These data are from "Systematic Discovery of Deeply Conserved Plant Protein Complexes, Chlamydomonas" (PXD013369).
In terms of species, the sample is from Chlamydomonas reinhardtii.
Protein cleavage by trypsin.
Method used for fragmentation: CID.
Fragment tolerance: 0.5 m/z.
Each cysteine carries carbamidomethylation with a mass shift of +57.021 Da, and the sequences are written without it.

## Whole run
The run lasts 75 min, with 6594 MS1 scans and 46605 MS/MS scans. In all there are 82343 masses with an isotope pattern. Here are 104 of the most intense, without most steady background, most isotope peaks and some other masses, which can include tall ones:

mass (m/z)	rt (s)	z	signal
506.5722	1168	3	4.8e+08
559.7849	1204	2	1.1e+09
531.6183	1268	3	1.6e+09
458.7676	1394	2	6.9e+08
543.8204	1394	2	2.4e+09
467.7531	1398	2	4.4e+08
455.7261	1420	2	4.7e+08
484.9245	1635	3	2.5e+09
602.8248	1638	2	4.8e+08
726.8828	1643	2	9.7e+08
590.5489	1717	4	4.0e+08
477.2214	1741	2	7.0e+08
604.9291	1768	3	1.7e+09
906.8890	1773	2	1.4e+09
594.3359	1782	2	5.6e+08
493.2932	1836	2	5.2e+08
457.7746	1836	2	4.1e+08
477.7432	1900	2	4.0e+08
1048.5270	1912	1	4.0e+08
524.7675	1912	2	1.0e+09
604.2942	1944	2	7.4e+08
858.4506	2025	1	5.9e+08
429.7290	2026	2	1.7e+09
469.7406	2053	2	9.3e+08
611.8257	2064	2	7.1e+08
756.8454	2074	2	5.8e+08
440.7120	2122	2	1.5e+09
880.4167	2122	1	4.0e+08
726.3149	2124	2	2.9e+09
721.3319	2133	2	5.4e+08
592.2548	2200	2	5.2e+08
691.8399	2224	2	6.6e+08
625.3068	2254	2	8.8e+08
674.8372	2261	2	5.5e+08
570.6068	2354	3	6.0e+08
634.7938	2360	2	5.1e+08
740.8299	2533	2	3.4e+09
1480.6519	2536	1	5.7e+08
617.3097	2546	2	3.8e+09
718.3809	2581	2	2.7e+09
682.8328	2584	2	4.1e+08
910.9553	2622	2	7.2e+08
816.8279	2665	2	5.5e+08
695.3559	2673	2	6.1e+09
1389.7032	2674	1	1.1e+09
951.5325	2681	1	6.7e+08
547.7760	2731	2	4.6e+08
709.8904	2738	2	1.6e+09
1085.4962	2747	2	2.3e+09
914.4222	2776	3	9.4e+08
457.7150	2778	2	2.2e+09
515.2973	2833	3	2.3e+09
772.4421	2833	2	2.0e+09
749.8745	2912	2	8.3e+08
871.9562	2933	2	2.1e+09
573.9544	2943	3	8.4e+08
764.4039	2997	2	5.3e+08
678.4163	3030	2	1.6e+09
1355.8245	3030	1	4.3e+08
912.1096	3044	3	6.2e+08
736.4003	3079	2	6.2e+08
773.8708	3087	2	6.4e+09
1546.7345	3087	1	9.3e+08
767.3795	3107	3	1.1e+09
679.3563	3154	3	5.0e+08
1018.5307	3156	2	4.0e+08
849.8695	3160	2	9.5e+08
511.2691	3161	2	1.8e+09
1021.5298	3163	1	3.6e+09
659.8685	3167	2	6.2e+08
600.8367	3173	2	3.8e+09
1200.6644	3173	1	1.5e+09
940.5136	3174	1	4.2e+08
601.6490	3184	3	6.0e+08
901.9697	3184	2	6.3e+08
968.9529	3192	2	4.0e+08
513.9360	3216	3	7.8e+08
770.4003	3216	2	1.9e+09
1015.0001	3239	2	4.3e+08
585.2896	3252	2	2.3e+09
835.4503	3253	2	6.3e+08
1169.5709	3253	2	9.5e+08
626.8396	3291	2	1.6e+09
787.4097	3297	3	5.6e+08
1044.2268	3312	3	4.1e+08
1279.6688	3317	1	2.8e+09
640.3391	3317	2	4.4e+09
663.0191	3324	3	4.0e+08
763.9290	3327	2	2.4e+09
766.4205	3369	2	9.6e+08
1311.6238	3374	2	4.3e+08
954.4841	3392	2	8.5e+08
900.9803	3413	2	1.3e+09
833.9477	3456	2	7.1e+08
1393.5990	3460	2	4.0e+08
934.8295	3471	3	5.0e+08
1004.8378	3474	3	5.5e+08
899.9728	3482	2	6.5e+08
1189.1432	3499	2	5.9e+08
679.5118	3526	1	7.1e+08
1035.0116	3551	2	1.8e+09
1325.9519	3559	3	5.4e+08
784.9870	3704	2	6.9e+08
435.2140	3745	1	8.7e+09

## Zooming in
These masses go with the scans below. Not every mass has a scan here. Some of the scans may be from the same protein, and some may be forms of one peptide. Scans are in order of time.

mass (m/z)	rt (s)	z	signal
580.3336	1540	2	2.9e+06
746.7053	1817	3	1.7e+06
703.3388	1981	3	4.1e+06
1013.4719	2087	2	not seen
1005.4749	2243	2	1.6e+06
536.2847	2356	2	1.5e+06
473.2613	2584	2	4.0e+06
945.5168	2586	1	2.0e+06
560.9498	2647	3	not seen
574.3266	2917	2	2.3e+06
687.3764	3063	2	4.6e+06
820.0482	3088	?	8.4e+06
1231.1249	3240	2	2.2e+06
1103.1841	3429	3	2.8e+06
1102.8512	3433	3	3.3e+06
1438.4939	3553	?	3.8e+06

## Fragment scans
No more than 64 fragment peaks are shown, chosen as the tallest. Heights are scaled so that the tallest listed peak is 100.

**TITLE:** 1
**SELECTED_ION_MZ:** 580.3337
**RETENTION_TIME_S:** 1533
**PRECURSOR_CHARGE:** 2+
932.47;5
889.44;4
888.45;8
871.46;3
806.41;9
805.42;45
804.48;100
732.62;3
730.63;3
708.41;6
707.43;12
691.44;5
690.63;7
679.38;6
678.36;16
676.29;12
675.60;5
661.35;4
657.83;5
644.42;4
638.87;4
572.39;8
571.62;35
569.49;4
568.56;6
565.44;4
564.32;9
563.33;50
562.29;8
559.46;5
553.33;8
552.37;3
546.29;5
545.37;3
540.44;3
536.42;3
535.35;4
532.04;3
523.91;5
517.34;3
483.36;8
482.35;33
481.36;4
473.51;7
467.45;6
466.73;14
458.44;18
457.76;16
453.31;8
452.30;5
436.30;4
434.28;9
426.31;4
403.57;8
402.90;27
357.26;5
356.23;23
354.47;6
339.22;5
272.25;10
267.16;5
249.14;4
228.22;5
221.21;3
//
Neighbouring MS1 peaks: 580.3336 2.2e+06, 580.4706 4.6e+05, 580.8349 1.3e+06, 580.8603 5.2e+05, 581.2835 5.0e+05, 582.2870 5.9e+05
Interpreted peaks: 272.25 -> y2 +PR; 482.35 -> y4 +PL; 707.43 -> y6 +PQ; 804.48 -> y7 +P; 402.90 -> y7^2+; 932.47 -> y8 +Q; 466.73 -> y8^2+; 228.22 -> b2 +LN; 356.23 -> b3 +Q; 453.31 -> b4 +P; 678.36 -> b6 +PQ; 888.45 -> b8 +PL; 339.22 -> b3-NH3; 436.30 -> b4-NH3; 661.35 -> b6-NH3; 871.46 -> b8-NH3; 571.62 -> prec-H2O^2+; 357.26 -> b3 iso1; 483.36 -> y4 iso1; 679.38 -> b6 iso1; 708.41 -> y6 iso1; 805.42 -> y7 iso1; 889.44 -> b8 iso1
Match: LNQPPQPLPR, probability 99%
From: U-box domain-containing protein (CHLRE_17g743847v5, A0A2K3CRZ3)

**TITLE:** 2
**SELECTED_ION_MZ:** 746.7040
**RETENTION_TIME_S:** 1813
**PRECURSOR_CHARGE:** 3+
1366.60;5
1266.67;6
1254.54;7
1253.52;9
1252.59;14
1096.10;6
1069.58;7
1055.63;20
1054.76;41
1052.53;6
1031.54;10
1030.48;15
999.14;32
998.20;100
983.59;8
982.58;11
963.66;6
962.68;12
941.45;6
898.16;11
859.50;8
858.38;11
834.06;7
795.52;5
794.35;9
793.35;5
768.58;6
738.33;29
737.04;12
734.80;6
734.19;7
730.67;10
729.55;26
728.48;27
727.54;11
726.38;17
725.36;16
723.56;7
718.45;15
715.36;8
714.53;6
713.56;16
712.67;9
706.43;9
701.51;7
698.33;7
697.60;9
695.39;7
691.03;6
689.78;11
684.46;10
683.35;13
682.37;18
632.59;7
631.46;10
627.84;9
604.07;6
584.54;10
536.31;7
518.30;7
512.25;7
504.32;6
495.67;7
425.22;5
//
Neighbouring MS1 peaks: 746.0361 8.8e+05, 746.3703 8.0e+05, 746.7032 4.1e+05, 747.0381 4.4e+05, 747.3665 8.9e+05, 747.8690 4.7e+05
Interpreted peaks: 518.30 -> y6; 858.38 -> y10; 1030.48 -> y12 +GD; 584.54 -> y13^2+ +H; 627.84 -> y14^2+ +S; 712.67 -> y16^2+ +GI; 898.16 -> y19^2+ +ELQ; 962.68 -> y20^2+ +E; 998.20 -> y21^2+ +A; 1054.76 -> y22^2+ +I; 982.58 -> b9; 1069.58 -> b10 +S; 604.07 -> b11^2+ +H; 689.78 -> b13^2+ +GD; 725.36 -> y9-H2O; 726.38 -> y9-NH3; 425.22 -> b4-NH3; 794.35 -> b7-H2O; 1052.53 -> b10-NH3; 983.59 -> b9 iso1
Match: KIAEELQGISHGDDPGAAAGGSR as its M+2 isotope, probability 99%
From: U-box domain-containing protein (CHLRE_17g743847v5, A0A2K3CRZ3)

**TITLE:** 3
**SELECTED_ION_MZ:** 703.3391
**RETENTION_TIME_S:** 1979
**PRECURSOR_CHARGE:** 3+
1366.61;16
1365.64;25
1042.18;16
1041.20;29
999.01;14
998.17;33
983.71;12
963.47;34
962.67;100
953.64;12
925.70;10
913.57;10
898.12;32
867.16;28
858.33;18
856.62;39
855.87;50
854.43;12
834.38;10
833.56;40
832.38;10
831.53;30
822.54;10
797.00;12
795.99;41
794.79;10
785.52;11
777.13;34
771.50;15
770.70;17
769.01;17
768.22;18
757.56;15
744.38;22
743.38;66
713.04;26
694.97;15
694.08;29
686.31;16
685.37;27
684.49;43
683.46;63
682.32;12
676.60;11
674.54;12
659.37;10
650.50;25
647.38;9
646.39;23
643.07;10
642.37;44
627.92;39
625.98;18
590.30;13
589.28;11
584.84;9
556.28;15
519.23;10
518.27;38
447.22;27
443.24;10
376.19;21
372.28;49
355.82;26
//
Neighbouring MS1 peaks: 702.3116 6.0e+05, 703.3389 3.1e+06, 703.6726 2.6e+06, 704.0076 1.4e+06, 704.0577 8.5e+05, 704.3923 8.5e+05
Interpreted peaks: 376.19 -> y4; 447.22 -> y5 +A; 518.27 -> y6 +A; 589.28 -> y7 +A; 646.39 -> y8 +G; 743.38 -> y9 +P; 372.28 -> y9^2+; 858.33 -> y10 +D; 627.92 -> y14^2+; 713.04 -> y16^2+ +GI; 777.13 -> y17^2+ +Q; 833.56 -> y18^2+ +L; 898.12 -> y19^2+ +E; 962.67 -> y20^2+ +E; 642.37 -> y20^3+; 998.17 -> y21^2+ +A; 443.24 -> b4; 556.28 -> b5 +L; 854.43 -> b8 +QGI; 625.98 -> b12^2+; 1365.64 -> b13 +D; 683.46 -> b13^2+; 795.99 -> b16^2+ +PGA; 831.53 -> b17^2+ +A; 867.16 -> b18^2+ +A; 674.54 -> b13-H2O^2+; 822.54 -> b17-H2O^2+; 519.23 -> y6 iso1; 647.38 -> y8 iso1; 744.38 -> y9 iso1; 1366.61 -> b13 iso1
Match: IAEELQGISHGDDPGAAAGGSR, probability 99%
From: U-box domain-containing protein (CHLRE_17g743847v5, A0A2K3CRZ3)

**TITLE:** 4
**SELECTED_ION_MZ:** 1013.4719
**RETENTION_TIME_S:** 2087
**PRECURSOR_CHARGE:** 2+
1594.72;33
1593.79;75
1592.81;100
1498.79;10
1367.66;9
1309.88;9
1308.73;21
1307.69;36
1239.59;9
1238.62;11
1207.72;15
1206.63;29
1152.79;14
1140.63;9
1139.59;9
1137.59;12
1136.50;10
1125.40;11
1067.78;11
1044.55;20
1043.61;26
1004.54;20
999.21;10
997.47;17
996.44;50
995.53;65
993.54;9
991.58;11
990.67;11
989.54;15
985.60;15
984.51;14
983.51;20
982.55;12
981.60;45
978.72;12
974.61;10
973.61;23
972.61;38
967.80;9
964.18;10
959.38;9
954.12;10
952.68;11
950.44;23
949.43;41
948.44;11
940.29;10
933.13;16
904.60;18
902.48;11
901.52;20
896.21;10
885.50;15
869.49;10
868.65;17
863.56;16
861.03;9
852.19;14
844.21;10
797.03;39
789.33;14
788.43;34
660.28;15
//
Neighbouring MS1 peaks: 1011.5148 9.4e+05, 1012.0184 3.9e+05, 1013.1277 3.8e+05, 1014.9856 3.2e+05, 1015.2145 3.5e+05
Interpreted peaks: 660.28 -> y5; 788.43 -> y6 +Q; 901.52 -> y7 +L; 972.61 -> y8 +A; 1043.61 -> y9 +A; 1206.63 -> y10 +Y; 1307.69 -> y11 +T; 1592.81 -> y14 +PGM; 797.03 -> y14^2+; 861.03 -> y15^2+ +Q; 904.60 -> y16^2+ +S; 983.51 -> b9; 1238.62 -> b12 +AAL; 1004.54 -> prec-H2O^2+; 789.33 -> y6 iso1; 902.48 -> y7 iso1; 973.61 -> y8 iso1; 984.51 -> b9 iso1; 1044.55 -> y9 iso1; 1207.72 -> y10 iso1; 1239.59 -> b12 iso1; 1308.73 -> y11 iso1; 1593.79 -> y14 iso1
Match: M[Oxidation]ASQPGMTYAALQQQQEK, probability 99%
From: U-box domain-containing protein (CHLRE_17g743847v5, A0A2K3CRZ3)

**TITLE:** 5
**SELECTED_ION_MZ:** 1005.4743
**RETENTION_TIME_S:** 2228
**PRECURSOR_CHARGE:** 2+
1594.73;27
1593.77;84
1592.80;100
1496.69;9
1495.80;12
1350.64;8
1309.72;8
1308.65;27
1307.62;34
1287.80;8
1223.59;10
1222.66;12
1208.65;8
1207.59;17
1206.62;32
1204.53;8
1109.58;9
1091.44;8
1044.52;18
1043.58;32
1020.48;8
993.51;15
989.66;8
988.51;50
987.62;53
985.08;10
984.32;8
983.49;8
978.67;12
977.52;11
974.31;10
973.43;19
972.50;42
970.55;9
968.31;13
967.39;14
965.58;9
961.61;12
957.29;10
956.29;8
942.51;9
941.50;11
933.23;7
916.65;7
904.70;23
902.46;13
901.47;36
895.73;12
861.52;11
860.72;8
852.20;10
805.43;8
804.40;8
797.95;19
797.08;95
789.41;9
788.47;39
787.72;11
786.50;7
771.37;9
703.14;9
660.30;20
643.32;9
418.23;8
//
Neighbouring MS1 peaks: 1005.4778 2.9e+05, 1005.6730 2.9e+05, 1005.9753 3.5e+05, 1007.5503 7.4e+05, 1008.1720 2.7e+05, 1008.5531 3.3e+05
Compared with scan 4, the neutral mass is about 16.00 Da lighter. The peaks in common include that scan's y7, y8, y9, y10, y11, y14, y14^2+ and y16^2+. Moved by the same mass: that scan's b9 to 967.39, b12 to 1222.66.
Interpreted peaks: 660.30 -> y5; 788.47 -> y6 +Q; 901.47 -> y7 +L; 972.50 -> y8 +A; 1043.58 -> y9 +A; 1206.62 -> y10 +Y; 1307.62 -> y11 +T; 1495.80 -> y13 +GM; 1592.80 -> y14 +P; 797.08 -> y14^2+; 904.70 -> y16^2+ +SQ; 418.23 -> b4; 804.40 -> b8; 967.39 -> b9 +Y; 1109.58 -> b11 +AA; 1222.66 -> b12 +L; 1350.64 -> b13 +Q; 643.32 -> y5-NH3; 771.37 -> y6-NH3; 786.50 -> b8-H2O; 1020.48 -> b10-H2O; 1091.44 -> b11-H2O; 1204.53 -> b12-H2O; 789.41 -> y6 iso1; 902.46 -> y7 iso1; 973.43 -> y8 iso1; 1044.52 -> y9 iso1; 1207.59 -> y10 iso1; 1223.59 -> b12 iso1; 1308.65 -> y11 iso1; 1496.69 -> y13 iso1; 1593.77 -> y14 iso1
Match: MASQPGMTYAALQQQQEK, probability 99%
From: U-box domain-containing protein (CHLRE_17g743847v5, A0A2K3CRZ3)

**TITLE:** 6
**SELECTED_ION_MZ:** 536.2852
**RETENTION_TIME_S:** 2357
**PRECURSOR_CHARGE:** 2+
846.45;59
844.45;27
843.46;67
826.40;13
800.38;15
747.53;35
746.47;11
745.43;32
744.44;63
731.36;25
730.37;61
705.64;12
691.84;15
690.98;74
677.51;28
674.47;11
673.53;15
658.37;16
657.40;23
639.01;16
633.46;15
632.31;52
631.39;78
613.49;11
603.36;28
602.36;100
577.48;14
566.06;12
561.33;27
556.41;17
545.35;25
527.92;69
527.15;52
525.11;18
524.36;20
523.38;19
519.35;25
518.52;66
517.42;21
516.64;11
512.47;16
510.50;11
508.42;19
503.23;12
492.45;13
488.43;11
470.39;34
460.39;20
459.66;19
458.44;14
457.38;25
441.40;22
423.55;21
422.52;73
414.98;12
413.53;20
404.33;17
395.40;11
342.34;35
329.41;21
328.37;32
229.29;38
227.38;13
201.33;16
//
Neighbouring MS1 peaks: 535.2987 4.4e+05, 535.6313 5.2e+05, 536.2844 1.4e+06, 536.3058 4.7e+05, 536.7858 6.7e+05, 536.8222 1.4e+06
Interpreted peaks: 545.35 -> y5; 602.36 -> y6 +G; 730.37 -> y7 +Q; 843.46 -> y8 +L; 422.52 -> y8^2+; 229.29 -> b2 +DL; 342.34 -> b3 +L; 470.39 -> b4 +Q; 826.40 -> b8; 677.51 -> b7-H2O; 603.36 -> y6 iso1; 731.36 -> y7 iso1; 844.45 -> y8 iso1
Match: DLLQGPAMAR, probability 99%
From: U-box domain-containing protein (CHLRE_17g743847v5, A0A2K3CRZ3)

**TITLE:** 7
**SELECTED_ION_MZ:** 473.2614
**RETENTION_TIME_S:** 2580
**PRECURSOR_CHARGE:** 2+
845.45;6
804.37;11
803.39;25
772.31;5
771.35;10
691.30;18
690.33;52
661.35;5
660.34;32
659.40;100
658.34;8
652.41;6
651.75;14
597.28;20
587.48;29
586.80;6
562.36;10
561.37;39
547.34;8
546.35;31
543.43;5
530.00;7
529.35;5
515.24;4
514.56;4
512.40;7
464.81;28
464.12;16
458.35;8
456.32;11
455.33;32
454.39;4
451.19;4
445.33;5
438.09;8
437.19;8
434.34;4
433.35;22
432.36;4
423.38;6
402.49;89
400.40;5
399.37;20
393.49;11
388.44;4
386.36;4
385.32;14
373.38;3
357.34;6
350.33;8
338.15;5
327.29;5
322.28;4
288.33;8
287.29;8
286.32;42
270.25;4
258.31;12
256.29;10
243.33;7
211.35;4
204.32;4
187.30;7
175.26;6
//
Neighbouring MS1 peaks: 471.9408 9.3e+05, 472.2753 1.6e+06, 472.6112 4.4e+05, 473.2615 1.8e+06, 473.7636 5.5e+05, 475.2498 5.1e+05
Interpreted peaks: 175.26 -> y1 +R; 288.33 -> y2 +L; 561.37 -> y4 +SW; 690.33 -> y5 +E; 803.39 -> y6 +I; 402.49 -> y6^2+; 438.09 -> y7^2+ +A; 256.29 -> b3 +AAI; 385.32 -> b4 +E; 658.34 -> b6 +SW; 771.35 -> b7 +L; 270.25 -> y2-H2O; 543.43 -> y4-H2O; 454.39 -> b5-H2O; 464.12 -> prec-H2O^2+; 386.36 -> b4 iso1; 562.36 -> y4 iso1; 691.30 -> y5 iso1; 772.31 -> b7 iso1; 804.37 -> y6 iso1
Match: AAIESWLR, probability 99%
From: U-box domain-containing protein (CHLRE_17g743847v5, A0A2K3CRZ3)

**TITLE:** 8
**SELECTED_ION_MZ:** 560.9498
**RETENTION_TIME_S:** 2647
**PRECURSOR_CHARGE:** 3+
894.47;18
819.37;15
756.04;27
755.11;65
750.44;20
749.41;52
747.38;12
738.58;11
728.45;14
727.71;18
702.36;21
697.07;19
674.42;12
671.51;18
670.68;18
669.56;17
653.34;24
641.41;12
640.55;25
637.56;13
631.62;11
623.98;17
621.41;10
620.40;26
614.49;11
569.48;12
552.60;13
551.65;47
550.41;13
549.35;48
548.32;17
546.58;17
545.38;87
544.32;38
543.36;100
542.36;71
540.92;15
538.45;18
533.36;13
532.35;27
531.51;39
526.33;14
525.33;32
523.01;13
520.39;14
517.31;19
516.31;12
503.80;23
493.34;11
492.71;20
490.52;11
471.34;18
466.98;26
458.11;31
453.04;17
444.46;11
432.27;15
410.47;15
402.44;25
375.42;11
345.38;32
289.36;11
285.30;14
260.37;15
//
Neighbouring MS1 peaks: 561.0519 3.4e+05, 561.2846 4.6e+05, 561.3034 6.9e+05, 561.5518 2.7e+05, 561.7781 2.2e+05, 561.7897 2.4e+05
Interpreted peaks: 549.35 -> y4; 620.40 -> y5 +A; 749.41 -> y6 +E; 375.42 -> y6^2+; 819.37 -> b7; 410.47 -> b7^2+; 531.51 -> b9^2+ +IE; 640.55 -> b11^2+ +AF; 697.07 -> b12^2+ +L; 550.41 -> y4 iso1; 621.41 -> y5 iso1; 750.44 -> y6 iso1
Match: KVETCNSIEAFLNR, probability 99%
From: U-box domain-containing protein (CHLRE_17g743847v5, A0A2K3CRZ3)

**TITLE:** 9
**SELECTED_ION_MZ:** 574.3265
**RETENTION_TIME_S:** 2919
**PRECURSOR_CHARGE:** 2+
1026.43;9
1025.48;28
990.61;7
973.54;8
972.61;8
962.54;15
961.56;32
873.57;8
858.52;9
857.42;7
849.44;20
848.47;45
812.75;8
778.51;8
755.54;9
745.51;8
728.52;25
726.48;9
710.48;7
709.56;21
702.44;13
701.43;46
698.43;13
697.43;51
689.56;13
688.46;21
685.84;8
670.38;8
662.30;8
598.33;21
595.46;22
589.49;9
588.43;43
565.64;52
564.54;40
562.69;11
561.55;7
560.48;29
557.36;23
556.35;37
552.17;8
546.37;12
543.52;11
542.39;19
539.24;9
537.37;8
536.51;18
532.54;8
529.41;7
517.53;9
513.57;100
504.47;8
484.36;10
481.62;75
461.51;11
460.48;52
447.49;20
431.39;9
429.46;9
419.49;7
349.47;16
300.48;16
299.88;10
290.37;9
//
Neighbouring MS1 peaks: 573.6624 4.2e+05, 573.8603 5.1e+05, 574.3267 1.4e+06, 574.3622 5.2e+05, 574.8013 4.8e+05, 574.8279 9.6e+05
Interpreted peaks: 290.37 -> y2 +DR; 460.48 -> y4 +GI; 588.43 -> y5 +Q; 701.43 -> y6 +I; 848.47 -> y7 +F; 961.56 -> y8 +L; 481.62 -> y8^2+; 300.48 -> b3 +SVL; 447.49 -> b4 +F; 560.48 -> b5 +I; 688.46 -> b6 +Q; 745.51 -> b7 +G; 858.52 -> b8 +I; 429.46 -> b4-H2O; 542.39 -> b5-H2O; 728.52 -> b7-NH3; 419.49 -> a4; 565.64 -> prec-H2O^2+; 461.51 -> y4 iso1; 561.55 -> b5 iso1; 589.49 -> y5 iso1; 702.44 -> y6 iso1; 849.44 -> y7 iso1; 962.54 -> y8 iso1
Match: SVLFIQGIDR, probability 99%
From: U-box domain-containing protein (CHLRE_17g743847v5, A0A2K3CRZ3)

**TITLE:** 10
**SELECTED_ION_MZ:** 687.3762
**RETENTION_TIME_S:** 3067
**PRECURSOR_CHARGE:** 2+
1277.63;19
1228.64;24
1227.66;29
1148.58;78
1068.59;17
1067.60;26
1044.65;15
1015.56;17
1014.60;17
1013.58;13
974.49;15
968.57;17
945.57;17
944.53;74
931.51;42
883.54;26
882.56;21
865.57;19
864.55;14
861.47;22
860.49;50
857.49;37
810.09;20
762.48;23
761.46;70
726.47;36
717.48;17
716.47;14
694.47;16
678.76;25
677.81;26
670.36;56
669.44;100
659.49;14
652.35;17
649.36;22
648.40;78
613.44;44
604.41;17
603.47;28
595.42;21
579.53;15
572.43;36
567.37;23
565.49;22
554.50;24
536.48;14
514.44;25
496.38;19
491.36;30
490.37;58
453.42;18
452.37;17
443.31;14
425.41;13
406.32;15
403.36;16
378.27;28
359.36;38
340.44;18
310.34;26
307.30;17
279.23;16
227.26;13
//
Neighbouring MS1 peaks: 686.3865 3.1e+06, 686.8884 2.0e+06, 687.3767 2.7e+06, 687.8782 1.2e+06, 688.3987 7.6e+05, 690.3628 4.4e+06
Interpreted peaks: 307.30 -> y2 +CK; 406.32 -> y3 +V; 648.40 -> y5 +NQ; 761.46 -> y6 +L; 860.49 -> y7 +V; 931.51 -> y8 +A; 1044.65 -> y9 +L; 579.53 -> y10^2+ +I; 443.31 -> b4; 514.44 -> b5 +A; 613.44 -> b6 +V; 726.47 -> b7 +L; 968.57 -> b9 +NQ; 1067.60 -> b10 +V; 1227.66 -> b11 +C; 496.38 -> b5-H2O; 595.42 -> b6-H2O; 649.36 -> y5 iso1; 762.48 -> y6 iso1; 861.47 -> y7 iso1; 1068.59 -> b10 iso1; 1228.64 -> b11 iso1
Match: SEILAVLNQVCK, probability 99%
From: U-box domain-containing protein (CHLRE_17g743847v5, A0A2K3CRZ3)

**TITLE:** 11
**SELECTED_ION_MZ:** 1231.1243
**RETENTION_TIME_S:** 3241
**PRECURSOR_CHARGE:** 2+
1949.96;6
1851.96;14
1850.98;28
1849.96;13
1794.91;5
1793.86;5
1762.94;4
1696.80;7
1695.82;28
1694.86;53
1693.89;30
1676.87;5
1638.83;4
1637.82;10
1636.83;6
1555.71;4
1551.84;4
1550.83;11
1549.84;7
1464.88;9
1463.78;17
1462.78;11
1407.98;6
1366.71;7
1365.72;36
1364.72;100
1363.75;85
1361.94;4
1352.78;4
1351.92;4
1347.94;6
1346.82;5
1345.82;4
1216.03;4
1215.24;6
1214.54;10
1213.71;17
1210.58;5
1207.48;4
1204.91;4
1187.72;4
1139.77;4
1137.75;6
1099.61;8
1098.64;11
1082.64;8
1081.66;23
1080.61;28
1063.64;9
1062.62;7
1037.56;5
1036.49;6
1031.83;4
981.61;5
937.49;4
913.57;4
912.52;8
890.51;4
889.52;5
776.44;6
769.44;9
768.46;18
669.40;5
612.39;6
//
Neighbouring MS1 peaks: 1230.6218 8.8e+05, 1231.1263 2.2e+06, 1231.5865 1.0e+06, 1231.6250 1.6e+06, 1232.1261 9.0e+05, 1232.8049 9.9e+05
Interpreted peaks: 776.44 -> y7; 889.52 -> y8 +L; 1036.49 -> y9 +F; 1137.75 -> y10 +T; 1363.75 -> y12 +PE; 1462.78 -> y13 +V; 1549.84 -> y14 +S; 1636.83 -> y15 +S; 1693.89 -> y16 +G; 1849.96 -> y18 +GV; 1031.83 -> y20^2+ +LV; 612.39 -> b6; 669.40 -> b7 +G; 768.46 -> b8 +V; 912.52 -> b10 +GS; 1098.64 -> b12 +SV; 1345.82 -> y12-H2O; 1676.87 -> y16-NH3; 981.61 -> b11-H2O; 1080.61 -> b12-H2O; 1555.71 -> b16-NH3; 769.44 -> b8 iso1; 913.57 -> b10 iso1; 1081.66 -> b12-H2O iso1; 1099.61 -> b12 iso1
Match: AAEQLVGVGSSVPETFLTNDDLAK, probability 99%
From: beta-ketoacyl-[acyl-carrier-protein] synthase III (CHLRE_04g216950v5, A0A2K3DTB8)

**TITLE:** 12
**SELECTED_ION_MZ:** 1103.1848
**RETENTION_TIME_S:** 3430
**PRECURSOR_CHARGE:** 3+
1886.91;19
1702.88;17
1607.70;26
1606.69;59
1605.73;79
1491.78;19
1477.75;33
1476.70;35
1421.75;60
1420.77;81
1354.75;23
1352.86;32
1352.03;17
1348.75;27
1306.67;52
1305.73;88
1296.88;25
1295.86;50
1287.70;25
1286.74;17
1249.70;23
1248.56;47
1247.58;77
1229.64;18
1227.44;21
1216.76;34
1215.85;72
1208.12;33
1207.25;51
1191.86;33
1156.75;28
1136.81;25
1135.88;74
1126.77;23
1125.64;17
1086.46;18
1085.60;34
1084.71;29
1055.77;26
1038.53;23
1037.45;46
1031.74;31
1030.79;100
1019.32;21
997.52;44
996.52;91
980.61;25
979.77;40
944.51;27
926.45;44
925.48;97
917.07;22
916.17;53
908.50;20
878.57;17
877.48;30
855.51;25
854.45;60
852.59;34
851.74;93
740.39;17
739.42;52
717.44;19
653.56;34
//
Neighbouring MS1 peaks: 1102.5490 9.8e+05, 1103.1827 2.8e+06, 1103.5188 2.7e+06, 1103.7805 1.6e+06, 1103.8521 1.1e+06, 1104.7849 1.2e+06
Interpreted peaks: 739.42 -> y6; 854.45 -> y7 +D; 925.48 -> y8 +A; 996.52 -> y9 +A; 1305.73 -> y12 +PVL; 653.56 -> y12^2+; 1420.77 -> y13 +D; 1491.78 -> y14 +A; 851.74 -> y16^2+ +PL; 916.17 -> y17^2+ +E; 1030.79 -> y19^2+ +TQ; 1135.88 -> y21^2+ +PI; 1215.85 -> y22^2+ +C; 1295.86 -> y23^2+ +C; 1352.03 -> y24^2+ +L; 717.44 -> b6; 877.48 -> b7 +C; 1037.45 -> b8 +C; 1247.58 -> b10 +PI; 1348.75 -> b11 +T; 1476.70 -> b12 +Q; 1605.73 -> b13 +E; 1702.88 -> b14 +P; 1886.91 -> b16 +LA; 1191.86 -> b21^2+; 1227.44 -> b22^2+ +A; 1287.70 -> y12-H2O; 1126.77 -> y21-H2O^2+; 1286.74 -> y23-H2O^2+; 1229.64 -> b10-H2O; 908.50 -> b15^2+ or y8-NH3; 740.39 -> y6 iso1; 855.51 -> y7 iso1; 878.57 -> b7 iso1; 926.45 -> y8 iso1; 997.52 -> y9 iso1; 1038.53 -> b8 iso1; 1248.56 -> b10 iso1; 1306.67 -> y12 iso1; 1421.75 -> y13 iso1; 1477.75 -> b12 iso1; 1606.69 -> b13 iso1
Match: TLEEMLCCPITQEPLADPVLAADGNTYER as its M+1 isotope, probability 98%
From: U-box domain-containing protein (CHLRE_17g743847v5, A0A2K3CRZ3)

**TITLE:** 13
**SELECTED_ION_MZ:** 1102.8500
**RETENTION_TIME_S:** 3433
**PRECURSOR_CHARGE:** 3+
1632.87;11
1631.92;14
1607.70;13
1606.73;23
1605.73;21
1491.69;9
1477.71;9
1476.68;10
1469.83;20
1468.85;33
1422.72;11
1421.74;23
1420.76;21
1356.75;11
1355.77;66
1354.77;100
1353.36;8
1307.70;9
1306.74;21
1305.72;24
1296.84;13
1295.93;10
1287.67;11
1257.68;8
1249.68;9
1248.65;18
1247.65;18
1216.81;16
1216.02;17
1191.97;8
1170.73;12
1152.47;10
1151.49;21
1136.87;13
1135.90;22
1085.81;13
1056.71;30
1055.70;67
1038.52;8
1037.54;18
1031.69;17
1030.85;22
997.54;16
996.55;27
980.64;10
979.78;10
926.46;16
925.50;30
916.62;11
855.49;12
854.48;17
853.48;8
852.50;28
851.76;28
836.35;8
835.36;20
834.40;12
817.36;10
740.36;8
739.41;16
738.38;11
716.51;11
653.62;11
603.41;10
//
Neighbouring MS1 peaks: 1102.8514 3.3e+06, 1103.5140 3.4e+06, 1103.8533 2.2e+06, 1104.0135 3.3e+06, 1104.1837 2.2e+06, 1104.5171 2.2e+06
Interpreted peaks: 739.41 -> y6; 854.48 -> y7 +D; 925.50 -> y8 +A; 996.55 -> y9 +A; 1305.72 -> y12 +PVL; 653.62 -> y12^2+; 1420.76 -> y13 +D; 851.76 -> y16^2+ +PLA; 1030.85 -> y19^2+ +TQE; 1135.90 -> y21^2+ +PI; 1216.02 -> y22^2+ +C; 1295.93 -> y23^2+ +C; 1037.54 -> b8; 1247.65 -> b10 +PI; 1476.68 -> b12 +TQ; 1605.73 -> b13 +E; 1191.97 -> b21^2+; 1287.67 -> y12-H2O; 740.36 -> y6 iso1; 855.49 -> y7 iso1; 926.46 -> y8 iso1; 997.54 -> y9 iso1; 1038.52 -> b8 iso1; 1306.74 -> y12 iso1; 1421.74 -> y13 iso1; 1477.71 -> b12 iso1; 1606.73 -> b13 iso1
Match: TLEEMLCCPITQEPLADPVLAADGNTYER, probability 99%
From: U-box domain-containing protein (CHLRE_17g743847v5, A0A2K3CRZ3)

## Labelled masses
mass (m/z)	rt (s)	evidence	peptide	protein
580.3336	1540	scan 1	LNQPPQPLPR	U-box domain-containing protein (A0A2K3CRZ3)
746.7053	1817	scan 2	KIAEELQGISHGDDPGAAAGGSR as its M+2 isotope	U-box domain-containing protein (A0A2K3CRZ3)
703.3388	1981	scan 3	IAEELQGISHGDDPGAAAGGSR	U-box domain-containing protein (A0A2K3CRZ3)
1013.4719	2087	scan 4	M[Oxidation]ASQPGMTYAALQQQQEK	U-box domain-containing protein (A0A2K3CRZ3)
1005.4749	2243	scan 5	MASQPGMTYAALQQQQEK	U-box domain-containing protein (A0A2K3CRZ3)
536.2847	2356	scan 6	DLLQGPAMAR	U-box domain-containing protein (A0A2K3CRZ3)
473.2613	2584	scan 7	AAIESWLR	U-box domain-containing protein (A0A2K3CRZ3)
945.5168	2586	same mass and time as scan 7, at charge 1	AAIESWLR	U-box domain-containing protein (A0A2K3CRZ3)
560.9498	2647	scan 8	KVETCNSIEAFLNR	U-box domain-containing protein (A0A2K3CRZ3)
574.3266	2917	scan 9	SVLFIQGIDR	U-box domain-containing protein (A0A2K3CRZ3)
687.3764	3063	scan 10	SEILAVLNQVCK	U-box domain-containing protein (A0A2K3CRZ3)
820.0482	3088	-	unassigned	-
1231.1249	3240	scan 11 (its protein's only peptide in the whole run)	AAEQLVGVGSSVPETFLTNDDLAK	beta-ketoacyl-[acyl-carrier-protein] synthase III (A0A2K3DTB8) (rests on one peptide)
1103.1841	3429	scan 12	TLEEMLCCPITQEPLADPVLAADGNTYER as its M+1 isotope	U-box domain-containing protein (A0A2K3CRZ3)
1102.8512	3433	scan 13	TLEEMLCCPITQEPLADPVLAADGNTYER	U-box domain-containing protein (A0A2K3CRZ3)
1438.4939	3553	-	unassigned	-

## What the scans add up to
- Scans 1, 2, 3, 4, 5, 6, 7, 8, 9, 10, 12 and 13: 10 peptides of U-box domain-containing protein (CHLRE_17g743847v5, A0A2K3CRZ3). These scans cover residues 3-26, 31-42, 103-112, 188-197, 235-252, 331-367 and 392-414 of its 560 residues.